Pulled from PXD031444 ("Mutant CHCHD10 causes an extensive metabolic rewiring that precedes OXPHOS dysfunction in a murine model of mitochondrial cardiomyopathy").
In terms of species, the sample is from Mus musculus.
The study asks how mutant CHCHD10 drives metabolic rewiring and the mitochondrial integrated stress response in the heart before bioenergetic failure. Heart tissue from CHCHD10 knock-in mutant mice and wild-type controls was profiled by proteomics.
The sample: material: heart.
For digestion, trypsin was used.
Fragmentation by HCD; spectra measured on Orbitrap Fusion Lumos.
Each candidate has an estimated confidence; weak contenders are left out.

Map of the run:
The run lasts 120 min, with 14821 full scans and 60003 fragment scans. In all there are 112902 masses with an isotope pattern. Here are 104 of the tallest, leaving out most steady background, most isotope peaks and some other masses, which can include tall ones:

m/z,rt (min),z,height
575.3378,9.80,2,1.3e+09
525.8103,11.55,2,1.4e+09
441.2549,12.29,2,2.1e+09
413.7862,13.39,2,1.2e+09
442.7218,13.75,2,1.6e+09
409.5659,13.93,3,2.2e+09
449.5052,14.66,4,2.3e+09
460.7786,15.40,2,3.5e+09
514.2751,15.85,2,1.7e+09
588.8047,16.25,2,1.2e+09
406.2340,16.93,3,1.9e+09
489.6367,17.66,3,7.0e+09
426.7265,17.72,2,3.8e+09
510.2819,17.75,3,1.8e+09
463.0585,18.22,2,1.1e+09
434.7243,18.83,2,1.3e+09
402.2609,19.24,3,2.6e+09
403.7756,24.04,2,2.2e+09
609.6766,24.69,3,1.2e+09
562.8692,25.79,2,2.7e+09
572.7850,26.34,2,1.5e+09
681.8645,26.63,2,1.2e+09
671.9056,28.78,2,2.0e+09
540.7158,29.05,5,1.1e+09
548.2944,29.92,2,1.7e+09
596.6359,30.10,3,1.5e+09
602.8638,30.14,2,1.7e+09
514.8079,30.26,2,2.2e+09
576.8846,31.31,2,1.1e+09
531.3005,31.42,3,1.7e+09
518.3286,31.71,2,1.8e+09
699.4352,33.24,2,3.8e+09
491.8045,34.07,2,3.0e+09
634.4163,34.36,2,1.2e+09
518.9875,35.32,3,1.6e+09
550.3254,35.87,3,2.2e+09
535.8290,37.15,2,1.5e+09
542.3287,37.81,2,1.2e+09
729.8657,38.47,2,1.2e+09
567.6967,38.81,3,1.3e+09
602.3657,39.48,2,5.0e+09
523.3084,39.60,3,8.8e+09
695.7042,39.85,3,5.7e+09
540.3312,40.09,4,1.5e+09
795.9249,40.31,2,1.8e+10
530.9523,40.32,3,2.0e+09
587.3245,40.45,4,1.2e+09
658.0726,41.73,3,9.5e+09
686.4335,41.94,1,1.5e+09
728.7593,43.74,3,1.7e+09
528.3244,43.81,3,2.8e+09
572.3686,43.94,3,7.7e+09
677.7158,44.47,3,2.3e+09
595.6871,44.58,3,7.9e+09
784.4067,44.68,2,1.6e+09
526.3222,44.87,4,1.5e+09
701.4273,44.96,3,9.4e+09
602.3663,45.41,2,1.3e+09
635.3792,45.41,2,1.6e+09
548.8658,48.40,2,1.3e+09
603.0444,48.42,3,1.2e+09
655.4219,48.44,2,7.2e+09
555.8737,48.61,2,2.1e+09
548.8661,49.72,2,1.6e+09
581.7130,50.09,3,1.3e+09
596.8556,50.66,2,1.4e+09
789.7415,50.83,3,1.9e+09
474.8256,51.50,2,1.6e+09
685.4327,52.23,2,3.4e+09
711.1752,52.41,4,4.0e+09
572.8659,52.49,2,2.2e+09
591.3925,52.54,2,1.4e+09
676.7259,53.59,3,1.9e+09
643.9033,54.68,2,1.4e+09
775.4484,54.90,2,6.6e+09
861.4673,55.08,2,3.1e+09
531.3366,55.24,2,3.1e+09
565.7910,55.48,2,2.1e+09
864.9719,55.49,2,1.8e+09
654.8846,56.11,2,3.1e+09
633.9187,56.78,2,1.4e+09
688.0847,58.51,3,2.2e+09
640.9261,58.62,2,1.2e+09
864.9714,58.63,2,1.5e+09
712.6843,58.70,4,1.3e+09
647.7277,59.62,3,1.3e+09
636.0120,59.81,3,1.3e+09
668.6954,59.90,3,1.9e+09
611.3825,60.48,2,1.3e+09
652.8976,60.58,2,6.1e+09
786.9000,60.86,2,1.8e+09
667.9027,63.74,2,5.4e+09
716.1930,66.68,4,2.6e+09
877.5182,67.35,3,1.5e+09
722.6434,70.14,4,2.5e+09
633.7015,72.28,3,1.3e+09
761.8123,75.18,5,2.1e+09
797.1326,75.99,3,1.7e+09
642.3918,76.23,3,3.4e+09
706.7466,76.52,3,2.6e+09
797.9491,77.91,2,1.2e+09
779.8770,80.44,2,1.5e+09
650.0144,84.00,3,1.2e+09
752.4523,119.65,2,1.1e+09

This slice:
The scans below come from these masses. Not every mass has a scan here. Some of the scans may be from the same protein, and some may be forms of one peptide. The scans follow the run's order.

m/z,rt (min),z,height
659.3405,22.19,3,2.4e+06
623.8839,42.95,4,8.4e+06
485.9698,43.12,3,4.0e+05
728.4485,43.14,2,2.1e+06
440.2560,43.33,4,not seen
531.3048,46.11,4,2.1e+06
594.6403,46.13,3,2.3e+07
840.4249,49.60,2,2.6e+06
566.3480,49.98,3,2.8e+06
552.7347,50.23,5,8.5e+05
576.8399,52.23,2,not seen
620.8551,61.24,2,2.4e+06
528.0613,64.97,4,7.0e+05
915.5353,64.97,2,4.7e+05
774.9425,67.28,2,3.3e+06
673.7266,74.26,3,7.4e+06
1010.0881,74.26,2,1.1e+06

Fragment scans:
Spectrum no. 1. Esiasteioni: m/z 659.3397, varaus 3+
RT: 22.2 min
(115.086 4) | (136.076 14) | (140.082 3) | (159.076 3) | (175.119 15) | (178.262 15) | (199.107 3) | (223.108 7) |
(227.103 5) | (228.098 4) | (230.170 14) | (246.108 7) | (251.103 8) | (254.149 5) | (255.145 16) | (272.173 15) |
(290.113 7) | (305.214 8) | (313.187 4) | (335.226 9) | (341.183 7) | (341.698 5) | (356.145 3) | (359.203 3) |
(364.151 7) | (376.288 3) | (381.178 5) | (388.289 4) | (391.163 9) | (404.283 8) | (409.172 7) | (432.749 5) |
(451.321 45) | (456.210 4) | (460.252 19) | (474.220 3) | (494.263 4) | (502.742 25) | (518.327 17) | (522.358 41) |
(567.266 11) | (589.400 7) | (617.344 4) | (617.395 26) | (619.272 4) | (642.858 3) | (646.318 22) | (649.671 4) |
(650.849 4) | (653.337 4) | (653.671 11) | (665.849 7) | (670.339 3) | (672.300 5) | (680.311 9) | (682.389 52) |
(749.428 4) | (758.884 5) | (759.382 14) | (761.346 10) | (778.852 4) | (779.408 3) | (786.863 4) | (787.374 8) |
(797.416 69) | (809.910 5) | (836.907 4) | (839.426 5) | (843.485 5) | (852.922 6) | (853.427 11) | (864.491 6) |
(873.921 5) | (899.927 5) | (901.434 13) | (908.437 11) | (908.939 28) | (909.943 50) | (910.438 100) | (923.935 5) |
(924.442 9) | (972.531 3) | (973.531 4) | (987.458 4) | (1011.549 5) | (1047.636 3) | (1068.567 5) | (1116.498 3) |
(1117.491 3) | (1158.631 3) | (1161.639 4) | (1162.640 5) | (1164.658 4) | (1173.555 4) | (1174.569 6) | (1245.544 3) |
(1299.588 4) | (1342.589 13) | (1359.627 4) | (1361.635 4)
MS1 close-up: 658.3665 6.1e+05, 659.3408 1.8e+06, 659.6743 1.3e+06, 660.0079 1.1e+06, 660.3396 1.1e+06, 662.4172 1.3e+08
Likeliest peptide: [TMTpro]-VNVPEESRN[Deamidated]GETSPR
Posterior probability: 0.99
Peak identities: 617.395 b3; 502.742 y9^2+; 646.318 y6; 460.252 y4; 518.327 b2; 255.145 y2-NH3; 175.119 y1; 272.173 y2; 1342.589 y12-NH3; 653.671 precursor-NH3^3+; 567.266 y10^2+; 853.427 b13^2+ 13C; 761.346 y7; 680.311 y12^2+; 404.283 b1; 305.214 cleaved tag; 665.849 b9^2+; 589.400 a3; 852.922 b13^2+; 843.485 b5; 758.884 b11^2+; 381.178 y7^2+; 786.863 y14^2+; 987.458 y9-NH3; 653.337 precursor-H2O^3+; 1359.627 y12; 356.145 int. PEE; 376.288 a1; 359.203 y3; 972.531 b6; 1245.544 y11-NH3; 1116.498 y10-NH3

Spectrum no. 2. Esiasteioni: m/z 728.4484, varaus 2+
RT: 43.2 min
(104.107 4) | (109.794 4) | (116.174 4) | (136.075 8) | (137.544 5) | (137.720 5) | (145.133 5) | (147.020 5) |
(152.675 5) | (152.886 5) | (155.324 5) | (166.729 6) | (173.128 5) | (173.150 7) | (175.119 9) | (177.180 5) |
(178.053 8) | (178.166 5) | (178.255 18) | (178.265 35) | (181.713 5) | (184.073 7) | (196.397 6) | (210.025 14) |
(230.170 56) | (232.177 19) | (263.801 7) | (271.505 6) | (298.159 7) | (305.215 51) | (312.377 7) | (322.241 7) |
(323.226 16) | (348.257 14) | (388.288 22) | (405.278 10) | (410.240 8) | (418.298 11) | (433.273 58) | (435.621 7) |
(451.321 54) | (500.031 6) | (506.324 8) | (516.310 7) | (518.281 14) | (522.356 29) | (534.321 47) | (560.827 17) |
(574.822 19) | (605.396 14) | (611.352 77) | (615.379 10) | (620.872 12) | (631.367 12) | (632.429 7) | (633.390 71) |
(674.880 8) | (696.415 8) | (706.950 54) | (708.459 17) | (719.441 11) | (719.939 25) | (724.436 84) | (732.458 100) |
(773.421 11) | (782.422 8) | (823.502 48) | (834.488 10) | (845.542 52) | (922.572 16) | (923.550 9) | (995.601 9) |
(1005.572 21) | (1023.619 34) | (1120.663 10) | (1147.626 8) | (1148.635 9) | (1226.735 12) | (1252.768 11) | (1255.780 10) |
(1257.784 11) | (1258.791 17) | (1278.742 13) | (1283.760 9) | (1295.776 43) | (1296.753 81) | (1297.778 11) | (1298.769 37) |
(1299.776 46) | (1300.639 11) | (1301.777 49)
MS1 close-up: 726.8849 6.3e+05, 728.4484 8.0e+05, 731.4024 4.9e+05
Likeliest peptide: [TMTpro]-QTVVIC[Carbamidomethyl]K[TMTpro]
Posterior probability: 0.99
Peak identities: 732.458 b4; 724.436 y3; 611.352 y2; 633.390 b3; 433.273 b1; 451.321 y1; 845.542 b5; 305.215 cleaved tag; 823.502 y4; 534.321 b2; 1023.619 y6; 719.939 precursor-NH3^2+; 1005.572 b6; 922.572 y5; 605.396 a3; 719.441 precursor-H2O^2+; 405.278 a1; 615.379 b3-H2O; 506.324 a2; 516.310 b2-H2O

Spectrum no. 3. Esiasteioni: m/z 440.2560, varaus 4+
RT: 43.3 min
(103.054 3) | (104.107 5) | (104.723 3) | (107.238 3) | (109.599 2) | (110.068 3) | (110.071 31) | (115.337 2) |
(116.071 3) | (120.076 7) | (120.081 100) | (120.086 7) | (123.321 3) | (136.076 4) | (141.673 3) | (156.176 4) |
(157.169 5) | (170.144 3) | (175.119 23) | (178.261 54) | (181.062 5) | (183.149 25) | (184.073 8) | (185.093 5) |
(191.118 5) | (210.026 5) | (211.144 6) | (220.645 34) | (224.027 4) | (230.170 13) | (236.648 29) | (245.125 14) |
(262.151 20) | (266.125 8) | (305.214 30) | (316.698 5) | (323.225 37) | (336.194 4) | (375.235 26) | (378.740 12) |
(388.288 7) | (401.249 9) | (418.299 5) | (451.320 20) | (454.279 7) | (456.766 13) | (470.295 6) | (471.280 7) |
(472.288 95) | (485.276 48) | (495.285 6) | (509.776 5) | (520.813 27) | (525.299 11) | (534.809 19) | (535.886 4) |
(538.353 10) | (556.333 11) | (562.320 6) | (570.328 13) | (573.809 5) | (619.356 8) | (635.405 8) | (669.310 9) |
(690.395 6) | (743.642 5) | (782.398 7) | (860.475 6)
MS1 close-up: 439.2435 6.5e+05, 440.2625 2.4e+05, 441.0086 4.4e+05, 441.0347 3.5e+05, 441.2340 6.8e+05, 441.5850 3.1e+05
Likeliest peptide: [TMTpro]-HQTLQGVAFPISR
Posterior probability: 0.99
Peak identities: 120.081 imm F; 472.288 y4; 485.276 b6^2+; 110.071 imm H; 305.214 cleaved tag; 236.648 y4^2+; 375.235 y3; 183.149 int. PI-CO; 175.119 y1; 262.151 y2; 534.809 b7^2+; 245.125 y2-NH3; 456.766 b5^2+; 570.328 b2; 619.356 y5; 454.279 y4-H2O; 690.395 y6; 211.144 int. PI; 336.194 b3^2+

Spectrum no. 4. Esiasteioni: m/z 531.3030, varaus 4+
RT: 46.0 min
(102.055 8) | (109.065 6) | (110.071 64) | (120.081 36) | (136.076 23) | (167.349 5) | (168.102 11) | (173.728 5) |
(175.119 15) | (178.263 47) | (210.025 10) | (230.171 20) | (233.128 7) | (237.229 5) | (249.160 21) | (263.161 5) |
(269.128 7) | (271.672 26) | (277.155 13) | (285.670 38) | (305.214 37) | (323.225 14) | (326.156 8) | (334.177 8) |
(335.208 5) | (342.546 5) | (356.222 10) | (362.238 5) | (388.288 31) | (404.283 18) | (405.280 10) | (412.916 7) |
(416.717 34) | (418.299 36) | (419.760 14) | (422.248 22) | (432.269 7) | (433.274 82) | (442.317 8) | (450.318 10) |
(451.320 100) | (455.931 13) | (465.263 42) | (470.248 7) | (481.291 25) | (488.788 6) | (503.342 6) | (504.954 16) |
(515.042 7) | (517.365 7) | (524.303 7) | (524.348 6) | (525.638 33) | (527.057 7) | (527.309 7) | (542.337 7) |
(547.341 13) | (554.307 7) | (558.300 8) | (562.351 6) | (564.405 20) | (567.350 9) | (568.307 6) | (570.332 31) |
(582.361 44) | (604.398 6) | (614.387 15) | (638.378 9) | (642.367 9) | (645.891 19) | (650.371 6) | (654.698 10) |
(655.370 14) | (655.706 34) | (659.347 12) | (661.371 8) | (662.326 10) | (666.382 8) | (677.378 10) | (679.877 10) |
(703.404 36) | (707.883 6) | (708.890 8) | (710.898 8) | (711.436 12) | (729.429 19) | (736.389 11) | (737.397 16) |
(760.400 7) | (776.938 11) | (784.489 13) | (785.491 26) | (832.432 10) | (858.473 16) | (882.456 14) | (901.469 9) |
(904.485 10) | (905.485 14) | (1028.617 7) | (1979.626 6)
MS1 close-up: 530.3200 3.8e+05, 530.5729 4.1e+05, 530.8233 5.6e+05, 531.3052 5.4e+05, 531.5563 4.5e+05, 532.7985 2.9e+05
Likeliest peptide: [TMTpro]-QHFDK[TMTpro]EFMK[TMTpro]
Posterior probability: 0.99
Peak identities: 451.320 y1; 433.274 b1; 110.071 imm H; 582.361 y2; 465.263 b6^3+; 285.670 b2^2+; 305.214 cleaved tag; 703.404 y6^2+; 120.081 imm F; 416.717 b4^2+; 570.332 b2; 422.248 b5^3+; 729.429 y3; 645.891 y5^2+; 858.473 y4; 277.155 b2-NH3^2+; 776.938 y7^2+; 405.280 a1; 832.432 b4; 677.378 int. DK[TMTpro]E; 102.055 imm E; 542.337 a2

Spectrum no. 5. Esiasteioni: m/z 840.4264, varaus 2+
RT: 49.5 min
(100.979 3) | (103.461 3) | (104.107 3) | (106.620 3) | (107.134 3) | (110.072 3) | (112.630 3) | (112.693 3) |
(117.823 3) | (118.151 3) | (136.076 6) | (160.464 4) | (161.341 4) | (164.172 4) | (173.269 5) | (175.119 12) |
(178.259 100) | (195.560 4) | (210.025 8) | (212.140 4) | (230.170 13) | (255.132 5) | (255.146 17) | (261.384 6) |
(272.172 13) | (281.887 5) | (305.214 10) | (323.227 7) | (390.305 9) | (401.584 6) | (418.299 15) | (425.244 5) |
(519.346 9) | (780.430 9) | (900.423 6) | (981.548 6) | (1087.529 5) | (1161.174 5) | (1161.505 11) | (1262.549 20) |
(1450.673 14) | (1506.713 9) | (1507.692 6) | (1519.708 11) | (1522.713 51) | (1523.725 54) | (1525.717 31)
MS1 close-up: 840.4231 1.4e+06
Likeliest peptide: [TMTpro]-LTC[Carbamidomethyl]TYSGFSSPR
Posterior probability: 0.99
Peak identities: 1262.549 y11; 255.146 y2-NH3; 418.299 b1; 272.172 y2; 175.119 y1; 1161.505 y10; 305.214 cleaved tag; 780.430 b4; 390.305 a1; 519.346 b2; 900.423 y8; 136.076 imm Y

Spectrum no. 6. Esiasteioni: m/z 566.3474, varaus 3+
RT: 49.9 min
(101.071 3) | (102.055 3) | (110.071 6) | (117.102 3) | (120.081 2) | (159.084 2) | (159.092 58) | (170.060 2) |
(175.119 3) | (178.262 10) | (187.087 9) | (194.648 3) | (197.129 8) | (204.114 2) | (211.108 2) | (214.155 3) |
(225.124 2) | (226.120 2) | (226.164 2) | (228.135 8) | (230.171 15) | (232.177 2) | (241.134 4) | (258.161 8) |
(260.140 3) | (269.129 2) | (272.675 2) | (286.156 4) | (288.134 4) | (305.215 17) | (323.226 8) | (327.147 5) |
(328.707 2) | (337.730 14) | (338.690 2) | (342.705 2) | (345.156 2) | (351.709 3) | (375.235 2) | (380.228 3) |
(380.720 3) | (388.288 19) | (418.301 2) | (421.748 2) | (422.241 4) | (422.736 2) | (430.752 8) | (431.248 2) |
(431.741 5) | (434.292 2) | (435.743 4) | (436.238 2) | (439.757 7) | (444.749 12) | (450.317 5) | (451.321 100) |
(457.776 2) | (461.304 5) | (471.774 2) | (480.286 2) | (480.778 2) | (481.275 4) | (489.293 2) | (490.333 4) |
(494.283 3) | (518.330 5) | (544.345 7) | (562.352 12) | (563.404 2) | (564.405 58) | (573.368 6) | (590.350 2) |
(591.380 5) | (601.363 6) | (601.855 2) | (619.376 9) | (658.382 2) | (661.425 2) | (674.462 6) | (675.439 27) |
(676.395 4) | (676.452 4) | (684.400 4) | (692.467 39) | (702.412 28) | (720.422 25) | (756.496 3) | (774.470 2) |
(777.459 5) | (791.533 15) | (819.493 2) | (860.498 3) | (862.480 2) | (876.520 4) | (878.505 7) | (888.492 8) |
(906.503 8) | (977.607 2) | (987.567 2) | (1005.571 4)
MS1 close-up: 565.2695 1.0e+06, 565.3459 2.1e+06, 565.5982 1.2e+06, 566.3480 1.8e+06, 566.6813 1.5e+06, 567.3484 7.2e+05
Likeliest peptide: EK[TMTpro]GTWVQLK[TMTpro]
Posterior probability: 0.99
Peak identities: 451.321 y1; 564.405 y2; 159.092 imm W; 692.467 y3; 702.412 b4-H2O; 675.439 y3-NH3; 720.422 b4; 305.215 cleaved tag; 791.533 y4; 444.749 b5-H2O^2+; 562.352 b2; 619.376 b3; 888.492 b5-H2O; 228.135 int. VQ; 906.503 b5; 258.161 int. WV-CO; 544.345 b2-H2O; 878.505 a5; 601.363 b3-H2O; 591.380 a3; 777.459 int. K[TMTpro]GTW; 327.147 int. GTW-H2O; 1005.571 b6; 288.134 int. TW; 490.333 int. K[TMTpro]G; 286.156 int. WV; 494.283 b6-H2O^2+; 351.709 b4-H2O^2+; 101.071 imm Q; 260.140 int. TW-CO; 102.055 a1; 226.164 y1^2+; 977.607 y5; 272.675 b2-H2O^2+; 434.292 y1-NH3; 987.567 b6-H2O; 345.156 int. GTW

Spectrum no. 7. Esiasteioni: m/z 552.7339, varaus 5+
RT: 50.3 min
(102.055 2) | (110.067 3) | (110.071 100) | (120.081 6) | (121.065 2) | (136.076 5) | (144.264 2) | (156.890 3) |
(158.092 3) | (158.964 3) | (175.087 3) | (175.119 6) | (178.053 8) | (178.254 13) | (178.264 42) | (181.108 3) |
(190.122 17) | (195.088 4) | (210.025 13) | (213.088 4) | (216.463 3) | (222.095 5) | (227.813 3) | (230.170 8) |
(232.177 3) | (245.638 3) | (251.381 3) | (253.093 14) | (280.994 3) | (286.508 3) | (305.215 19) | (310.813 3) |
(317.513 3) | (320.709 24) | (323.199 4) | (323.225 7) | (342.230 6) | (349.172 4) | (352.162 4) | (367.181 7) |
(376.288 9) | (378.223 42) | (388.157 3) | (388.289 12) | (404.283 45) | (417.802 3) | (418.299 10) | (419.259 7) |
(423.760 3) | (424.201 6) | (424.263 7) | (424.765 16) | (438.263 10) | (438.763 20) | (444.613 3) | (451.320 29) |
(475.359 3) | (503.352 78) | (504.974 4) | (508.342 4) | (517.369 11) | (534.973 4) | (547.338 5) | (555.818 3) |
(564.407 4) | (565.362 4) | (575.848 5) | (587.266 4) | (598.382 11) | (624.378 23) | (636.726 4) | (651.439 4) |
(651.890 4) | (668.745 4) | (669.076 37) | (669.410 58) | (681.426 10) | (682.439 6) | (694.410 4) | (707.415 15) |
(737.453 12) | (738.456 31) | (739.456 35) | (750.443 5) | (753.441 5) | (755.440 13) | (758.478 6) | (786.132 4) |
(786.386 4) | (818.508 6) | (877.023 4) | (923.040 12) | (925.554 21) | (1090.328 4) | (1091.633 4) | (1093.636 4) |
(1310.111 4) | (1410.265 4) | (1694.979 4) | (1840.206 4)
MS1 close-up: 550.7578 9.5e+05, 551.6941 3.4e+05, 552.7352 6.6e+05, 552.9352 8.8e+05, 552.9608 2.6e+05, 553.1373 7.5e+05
Likeliest peptide: [TMTpro]-VVHDPDK[TMTpro]LPPREGFLK[TMTpro]
Posterior probability: 0.99
Peak identities: 110.071 imm H; 503.352 b2; 669.410 y12^3+ 13C; 404.283 b1; 378.223 b4^2+; 669.076 y12^3+; 451.320 y1; 320.709 b3^2+; 624.378 y8^2+; 305.215 cleaved tag; 707.415 y13^3+; 253.093 int. HD; 755.440 b4; 598.382 y10^3+; 376.288 a1; 120.081 imm F; 758.478 int. PDK[TMTpro]L; 575.848 y7^2+; 504.974 b8^3+; 786.132 y15^3+; 213.088 int. DP; 564.407 y2; 636.726 y11^3+; 352.162 int. VHD; 475.359 a2; 102.055 imm E

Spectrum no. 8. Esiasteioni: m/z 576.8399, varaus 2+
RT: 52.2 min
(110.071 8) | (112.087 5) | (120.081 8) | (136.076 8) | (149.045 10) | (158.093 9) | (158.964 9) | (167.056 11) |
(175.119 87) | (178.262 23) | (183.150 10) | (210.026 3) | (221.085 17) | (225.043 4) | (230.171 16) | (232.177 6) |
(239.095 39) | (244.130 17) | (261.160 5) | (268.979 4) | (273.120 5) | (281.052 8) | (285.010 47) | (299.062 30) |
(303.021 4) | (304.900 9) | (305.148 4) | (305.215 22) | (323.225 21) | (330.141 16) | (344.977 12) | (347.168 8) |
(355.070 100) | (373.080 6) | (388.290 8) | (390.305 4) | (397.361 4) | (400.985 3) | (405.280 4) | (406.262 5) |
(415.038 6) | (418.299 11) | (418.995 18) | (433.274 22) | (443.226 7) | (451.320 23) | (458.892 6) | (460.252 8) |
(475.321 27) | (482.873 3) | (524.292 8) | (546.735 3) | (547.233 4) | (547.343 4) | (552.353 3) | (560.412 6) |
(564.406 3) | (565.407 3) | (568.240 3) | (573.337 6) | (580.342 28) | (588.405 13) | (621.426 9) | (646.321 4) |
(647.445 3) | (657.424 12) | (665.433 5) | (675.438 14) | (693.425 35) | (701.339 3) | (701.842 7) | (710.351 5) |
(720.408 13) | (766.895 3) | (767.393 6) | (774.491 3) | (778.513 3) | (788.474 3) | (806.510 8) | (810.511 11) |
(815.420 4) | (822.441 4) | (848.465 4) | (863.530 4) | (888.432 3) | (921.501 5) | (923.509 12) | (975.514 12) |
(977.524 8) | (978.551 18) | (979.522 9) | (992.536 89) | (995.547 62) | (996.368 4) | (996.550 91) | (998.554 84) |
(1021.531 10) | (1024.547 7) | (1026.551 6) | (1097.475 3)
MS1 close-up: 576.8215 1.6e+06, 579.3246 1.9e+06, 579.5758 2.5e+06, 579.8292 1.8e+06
Likeliest peptide: [TMTpro]-QFLLGDR
Posterior probability: 0.99
Peak identities: 175.119 y1; 693.425 b3; 580.342 b2; 433.274 b1; 305.215 cleaved tag; 978.551 b6; 330.141 y3-NH3; 720.408 y6; 158.093 y1-NH3; 806.510 b4; 347.168 y3; 460.252 y4; 120.081 imm F; 443.226 y4-NH3; 573.337 y5; 273.120 y2-NH3; 665.433 a3; 112.087 imm R-NH3; 405.280 a1; 863.530 b5; 778.513 a4

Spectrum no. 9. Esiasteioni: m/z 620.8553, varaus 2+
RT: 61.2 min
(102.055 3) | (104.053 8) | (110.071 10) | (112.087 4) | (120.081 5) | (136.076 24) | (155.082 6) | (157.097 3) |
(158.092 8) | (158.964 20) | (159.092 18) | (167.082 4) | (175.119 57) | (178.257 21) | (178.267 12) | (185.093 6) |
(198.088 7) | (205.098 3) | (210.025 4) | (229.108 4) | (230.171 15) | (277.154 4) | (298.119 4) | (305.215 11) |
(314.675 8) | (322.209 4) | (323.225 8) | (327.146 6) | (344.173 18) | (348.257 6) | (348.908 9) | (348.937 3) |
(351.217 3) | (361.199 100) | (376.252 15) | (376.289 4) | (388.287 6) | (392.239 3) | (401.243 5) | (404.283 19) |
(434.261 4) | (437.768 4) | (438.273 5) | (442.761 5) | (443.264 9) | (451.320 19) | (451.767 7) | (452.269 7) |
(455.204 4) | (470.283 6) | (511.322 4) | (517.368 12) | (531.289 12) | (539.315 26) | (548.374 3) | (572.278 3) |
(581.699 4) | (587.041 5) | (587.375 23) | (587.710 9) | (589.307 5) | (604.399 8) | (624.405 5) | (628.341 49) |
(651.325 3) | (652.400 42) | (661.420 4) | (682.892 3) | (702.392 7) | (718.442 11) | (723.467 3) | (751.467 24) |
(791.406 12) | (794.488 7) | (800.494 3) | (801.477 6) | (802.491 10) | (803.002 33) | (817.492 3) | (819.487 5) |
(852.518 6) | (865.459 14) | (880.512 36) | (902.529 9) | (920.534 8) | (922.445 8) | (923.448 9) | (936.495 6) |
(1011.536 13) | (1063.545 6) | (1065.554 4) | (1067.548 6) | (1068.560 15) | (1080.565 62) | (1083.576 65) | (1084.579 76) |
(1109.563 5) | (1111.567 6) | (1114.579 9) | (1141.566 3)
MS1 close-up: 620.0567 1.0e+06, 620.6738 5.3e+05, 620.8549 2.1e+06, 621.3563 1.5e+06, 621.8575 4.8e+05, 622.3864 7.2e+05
Likeliest peptide: [TMTpro]-AYIVEWR
Posterior probability: 0.99
Peak identities: 361.199 y2; 175.119 y1; 652.400 b3; 880.512 b5; 539.315 b2; 136.076 imm Y; 751.467 b4; 159.092 imm W; 344.173 y2-NH3; 376.252 b1; 865.459 y6; 305.215 cleaved tag; 158.092 y1-NH3; 702.392 y5; 852.518 a5; 348.257 a1; 589.307 y4; 624.405 a3; 112.087 imm R-NH3; 511.322 a2; 102.055 imm E; 572.278 y4-NH3

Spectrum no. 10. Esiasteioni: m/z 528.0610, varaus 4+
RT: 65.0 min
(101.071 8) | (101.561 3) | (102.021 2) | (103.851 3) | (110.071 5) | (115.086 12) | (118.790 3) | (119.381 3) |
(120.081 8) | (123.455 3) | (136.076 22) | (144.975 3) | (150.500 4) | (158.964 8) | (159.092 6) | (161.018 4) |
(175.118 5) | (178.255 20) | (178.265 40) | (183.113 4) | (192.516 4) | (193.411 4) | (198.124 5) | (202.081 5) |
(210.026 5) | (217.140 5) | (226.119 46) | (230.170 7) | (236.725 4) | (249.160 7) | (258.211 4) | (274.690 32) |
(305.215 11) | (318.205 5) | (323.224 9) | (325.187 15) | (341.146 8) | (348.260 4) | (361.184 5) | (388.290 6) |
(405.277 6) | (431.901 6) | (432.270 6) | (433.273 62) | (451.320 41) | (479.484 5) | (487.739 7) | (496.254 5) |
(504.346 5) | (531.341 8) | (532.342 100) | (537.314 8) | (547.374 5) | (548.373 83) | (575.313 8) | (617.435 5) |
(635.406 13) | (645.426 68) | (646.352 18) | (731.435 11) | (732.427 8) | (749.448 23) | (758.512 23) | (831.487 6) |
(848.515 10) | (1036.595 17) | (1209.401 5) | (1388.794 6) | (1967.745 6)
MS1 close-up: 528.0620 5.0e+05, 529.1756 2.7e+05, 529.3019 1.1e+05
Likeliest peptide: [TMTpro]-QVLLYDPQVNSPK[TMTpro]
Posterior probability: 0.99
Peak identities: 532.342 b2; 548.373 y2; 645.426 b3; 433.273 b1; 226.119 int. PQ; 451.320 y1; 274.690 y2^2+; 758.512 b4; 749.448 y4; 136.076 imm Y; 1036.595 b6; 325.187 int. PQV; 635.406 y3; 305.215 cleaved tag; 731.435 y4-H2O; 848.515 y5; 101.071 imm Q; 341.146 int. DPQ; 732.427 y4-NH3; 531.341 y2-NH3; 537.314 y7^2+; 831.487 y5-NH3; 405.277 a1; 198.124 int. PQ-CO; 202.081 int. NS; 504.346 a2; 617.435 a3; 318.205 y3^2+

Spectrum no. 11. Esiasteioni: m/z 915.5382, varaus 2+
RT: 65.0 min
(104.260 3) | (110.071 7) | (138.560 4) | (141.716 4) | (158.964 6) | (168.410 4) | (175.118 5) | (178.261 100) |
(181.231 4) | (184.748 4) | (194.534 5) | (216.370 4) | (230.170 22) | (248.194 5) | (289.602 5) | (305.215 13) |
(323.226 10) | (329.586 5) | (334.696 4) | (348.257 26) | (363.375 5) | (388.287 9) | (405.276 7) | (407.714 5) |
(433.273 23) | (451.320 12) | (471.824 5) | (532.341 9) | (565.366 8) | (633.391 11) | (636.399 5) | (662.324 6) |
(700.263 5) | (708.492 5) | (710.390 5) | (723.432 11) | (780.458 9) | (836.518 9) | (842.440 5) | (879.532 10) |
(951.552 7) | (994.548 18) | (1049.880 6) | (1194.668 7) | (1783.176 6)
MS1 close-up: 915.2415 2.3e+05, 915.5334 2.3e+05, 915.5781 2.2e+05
Likeliest peptide: [TMTpro]-QVTFVDISANK[TMTpro]
Posterior probability: 0.99
Peak identities: 433.273 b1; 994.548 b6; 305.215 cleaved tag; 451.320 y1; 723.432 y4; 633.391 b3; 879.532 b5; 836.518 y5; 780.458 b4; 532.341 b2; 565.366 y2; 951.552 y6; 405.276 a1; 1194.668 b8; 636.399 y3

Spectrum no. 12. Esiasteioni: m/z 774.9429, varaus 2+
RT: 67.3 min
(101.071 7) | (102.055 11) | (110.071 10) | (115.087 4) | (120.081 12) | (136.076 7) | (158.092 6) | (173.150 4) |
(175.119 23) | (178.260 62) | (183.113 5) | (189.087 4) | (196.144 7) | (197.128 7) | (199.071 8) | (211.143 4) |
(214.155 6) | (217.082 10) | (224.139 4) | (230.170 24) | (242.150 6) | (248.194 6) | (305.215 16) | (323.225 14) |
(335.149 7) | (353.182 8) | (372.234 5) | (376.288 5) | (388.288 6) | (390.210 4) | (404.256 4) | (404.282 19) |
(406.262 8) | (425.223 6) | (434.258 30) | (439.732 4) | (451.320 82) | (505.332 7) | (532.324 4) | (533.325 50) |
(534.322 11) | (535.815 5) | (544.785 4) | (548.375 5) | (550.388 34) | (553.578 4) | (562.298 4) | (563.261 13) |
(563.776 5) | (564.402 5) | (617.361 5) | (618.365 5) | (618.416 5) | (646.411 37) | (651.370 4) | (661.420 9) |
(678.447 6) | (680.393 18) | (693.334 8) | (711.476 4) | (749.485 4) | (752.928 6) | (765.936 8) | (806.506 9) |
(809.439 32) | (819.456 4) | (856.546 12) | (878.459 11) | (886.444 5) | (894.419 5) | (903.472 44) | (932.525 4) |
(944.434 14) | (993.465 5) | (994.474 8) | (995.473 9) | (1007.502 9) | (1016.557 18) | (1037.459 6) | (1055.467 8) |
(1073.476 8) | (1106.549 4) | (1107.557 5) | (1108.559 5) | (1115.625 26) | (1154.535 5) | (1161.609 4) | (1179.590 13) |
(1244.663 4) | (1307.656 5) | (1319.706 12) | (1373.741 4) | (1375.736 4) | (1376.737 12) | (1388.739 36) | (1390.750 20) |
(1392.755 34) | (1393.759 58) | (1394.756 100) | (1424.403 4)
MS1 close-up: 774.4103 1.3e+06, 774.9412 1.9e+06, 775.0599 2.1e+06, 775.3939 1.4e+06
Likeliest peptide: [TMTpro]-EVLPLMTAAGSR
Posterior probability: 0.99
Peak identities: 533.325 b2; 903.472 y9; 646.411 b3; 434.258 b1; 1115.625 y11; 175.119 y1; 1016.557 y10; 305.215 cleaved tag; 856.546 b5; 102.055 imm E; 406.262 a1; 765.936 precursor-H2O^2+; 693.334 y7; 505.332 a2; 158.092 y1-NH3; 886.444 y9-NH3; 618.416 a3; 562.298 y6; 390.210 y4

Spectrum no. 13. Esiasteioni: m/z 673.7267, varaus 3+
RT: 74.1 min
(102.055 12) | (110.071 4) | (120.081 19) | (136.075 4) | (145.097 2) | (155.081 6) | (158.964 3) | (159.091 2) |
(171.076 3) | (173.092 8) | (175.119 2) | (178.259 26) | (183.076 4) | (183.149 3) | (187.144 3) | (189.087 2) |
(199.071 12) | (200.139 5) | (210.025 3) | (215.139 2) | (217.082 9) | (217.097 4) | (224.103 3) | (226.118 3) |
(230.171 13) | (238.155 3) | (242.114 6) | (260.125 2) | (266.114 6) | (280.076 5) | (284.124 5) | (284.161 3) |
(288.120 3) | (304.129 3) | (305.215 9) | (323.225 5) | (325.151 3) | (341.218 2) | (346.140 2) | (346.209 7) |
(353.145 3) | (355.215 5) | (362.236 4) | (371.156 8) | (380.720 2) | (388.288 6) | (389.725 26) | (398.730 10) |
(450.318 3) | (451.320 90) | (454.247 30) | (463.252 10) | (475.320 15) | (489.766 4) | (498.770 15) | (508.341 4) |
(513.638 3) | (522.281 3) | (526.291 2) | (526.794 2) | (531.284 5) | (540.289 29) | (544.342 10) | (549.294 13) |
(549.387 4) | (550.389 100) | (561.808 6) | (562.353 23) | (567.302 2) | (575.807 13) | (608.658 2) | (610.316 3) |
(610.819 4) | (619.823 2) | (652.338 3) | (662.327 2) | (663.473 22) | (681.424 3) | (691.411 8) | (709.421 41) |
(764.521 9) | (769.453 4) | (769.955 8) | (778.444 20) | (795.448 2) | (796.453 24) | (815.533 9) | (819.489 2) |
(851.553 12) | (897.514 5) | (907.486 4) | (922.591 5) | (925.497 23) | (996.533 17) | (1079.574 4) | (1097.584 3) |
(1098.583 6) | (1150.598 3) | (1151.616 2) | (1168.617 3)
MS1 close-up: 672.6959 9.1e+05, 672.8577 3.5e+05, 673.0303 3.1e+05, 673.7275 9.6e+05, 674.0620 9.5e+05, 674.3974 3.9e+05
Likeliest peptide: [TMTpro]-GLSFSEATASTLVK[TMTpro]
Posterior probability: 0.99
Peak identities: 550.389 y2; 451.320 y1; 709.421 b4; 796.453 b5; 925.497 b6; 562.353 b3; 663.473 y3; 778.444 b5-H2O; 120.081 imm F; 996.533 b7; 475.320 b2; 199.071 int. SE-H2O; 851.553 y5; 102.055 imm E; 544.342 b3-H2O; 217.082 int. SE; 764.521 y4; 305.215 cleaved tag; 691.411 b4-H2O; 173.092 int. AT; 155.081 int. AT-H2O; 242.114 int. TAS-H2O; 922.591 y6; 1079.574 b8-H2O; 362.236 b1; 907.486 b6-H2O; 1097.584 b8; 171.076 int. ST-H2O; 187.144 int. TL-CO; 1168.617 b9; 1150.598 b9-H2O; 288.120 int. SEA; 681.424 a4; 260.125 int. TAS; 145.097 int. AT-CO; 215.139 int. TL; 189.087 int. ST

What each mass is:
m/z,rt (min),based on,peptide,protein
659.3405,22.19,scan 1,[TMTpro]-VNVPEESRN[Deamidated]GETSPR,Add3
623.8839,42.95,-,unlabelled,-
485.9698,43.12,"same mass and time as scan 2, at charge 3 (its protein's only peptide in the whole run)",[TMTpro]-QTVVIC[Carbamidomethyl]K[TMTpro],Dsc2 (rests on one peptide)
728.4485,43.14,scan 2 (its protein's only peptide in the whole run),[TMTpro]-QTVVIC[Carbamidomethyl]K[TMTpro],Dsc2 (rests on one peptide)
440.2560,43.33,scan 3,[TMTpro]-HQTLQGVAFPISR,Twf1
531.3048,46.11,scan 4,[TMTpro]-QHFDK[TMTpro]EFMK[TMTpro],Lrrc2
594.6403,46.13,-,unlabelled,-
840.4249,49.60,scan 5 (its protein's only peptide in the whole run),[TMTpro]-LTC[Carbamidomethyl]TYSGFSSPR,F11r (rests on one peptide)
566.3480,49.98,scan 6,EK[TMTpro]GTWVQLK[TMTpro],Rpl21
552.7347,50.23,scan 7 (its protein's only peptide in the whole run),[TMTpro]-VVHDPDK[TMTpro]LPPREGFLK[TMTpro],Oxa1l (rests on one peptide)
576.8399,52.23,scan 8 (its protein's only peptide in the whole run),[TMTpro]-QFLLGDR,Sun2 (rests on one peptide)
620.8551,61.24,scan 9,[TMTpro]-AYIVEWR,Cul5
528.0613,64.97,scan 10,[TMTpro]-QVLLYDPQVNSPK[TMTpro],Cul5
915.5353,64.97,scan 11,[TMTpro]-QVTFVDISANK[TMTpro],Lrrc2
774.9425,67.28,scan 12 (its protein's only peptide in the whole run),[TMTpro]-EVLPLMTAAGSR,Nlrx1 (rests on one peptide)
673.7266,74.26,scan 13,[TMTpro]-GLSFSEATASTLVK[TMTpro],Add3
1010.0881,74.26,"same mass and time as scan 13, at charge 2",[TMTpro]-GLSFSEATASTLVK[TMTpro],Add3

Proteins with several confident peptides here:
- Scans 1 and 13: 2 peptides of Gamma-adducin (Add3, Q9QYB5). These scans cover residues 178-191 and 449-463 of its 706 residues.
- Scans 4 and 11: 2 peptides of Leucine-rich repeat-containing protein 2 (Lrrc2, Q8VDB8). These scans cover residues 215-225 and 338-346 of its 371 residues.
- Scans 9 and 10: 2 peptides of Cullin-5 (Cul5, Q9D5V5). These scans cover residues 92-98 and 646-658 of its 780 residues.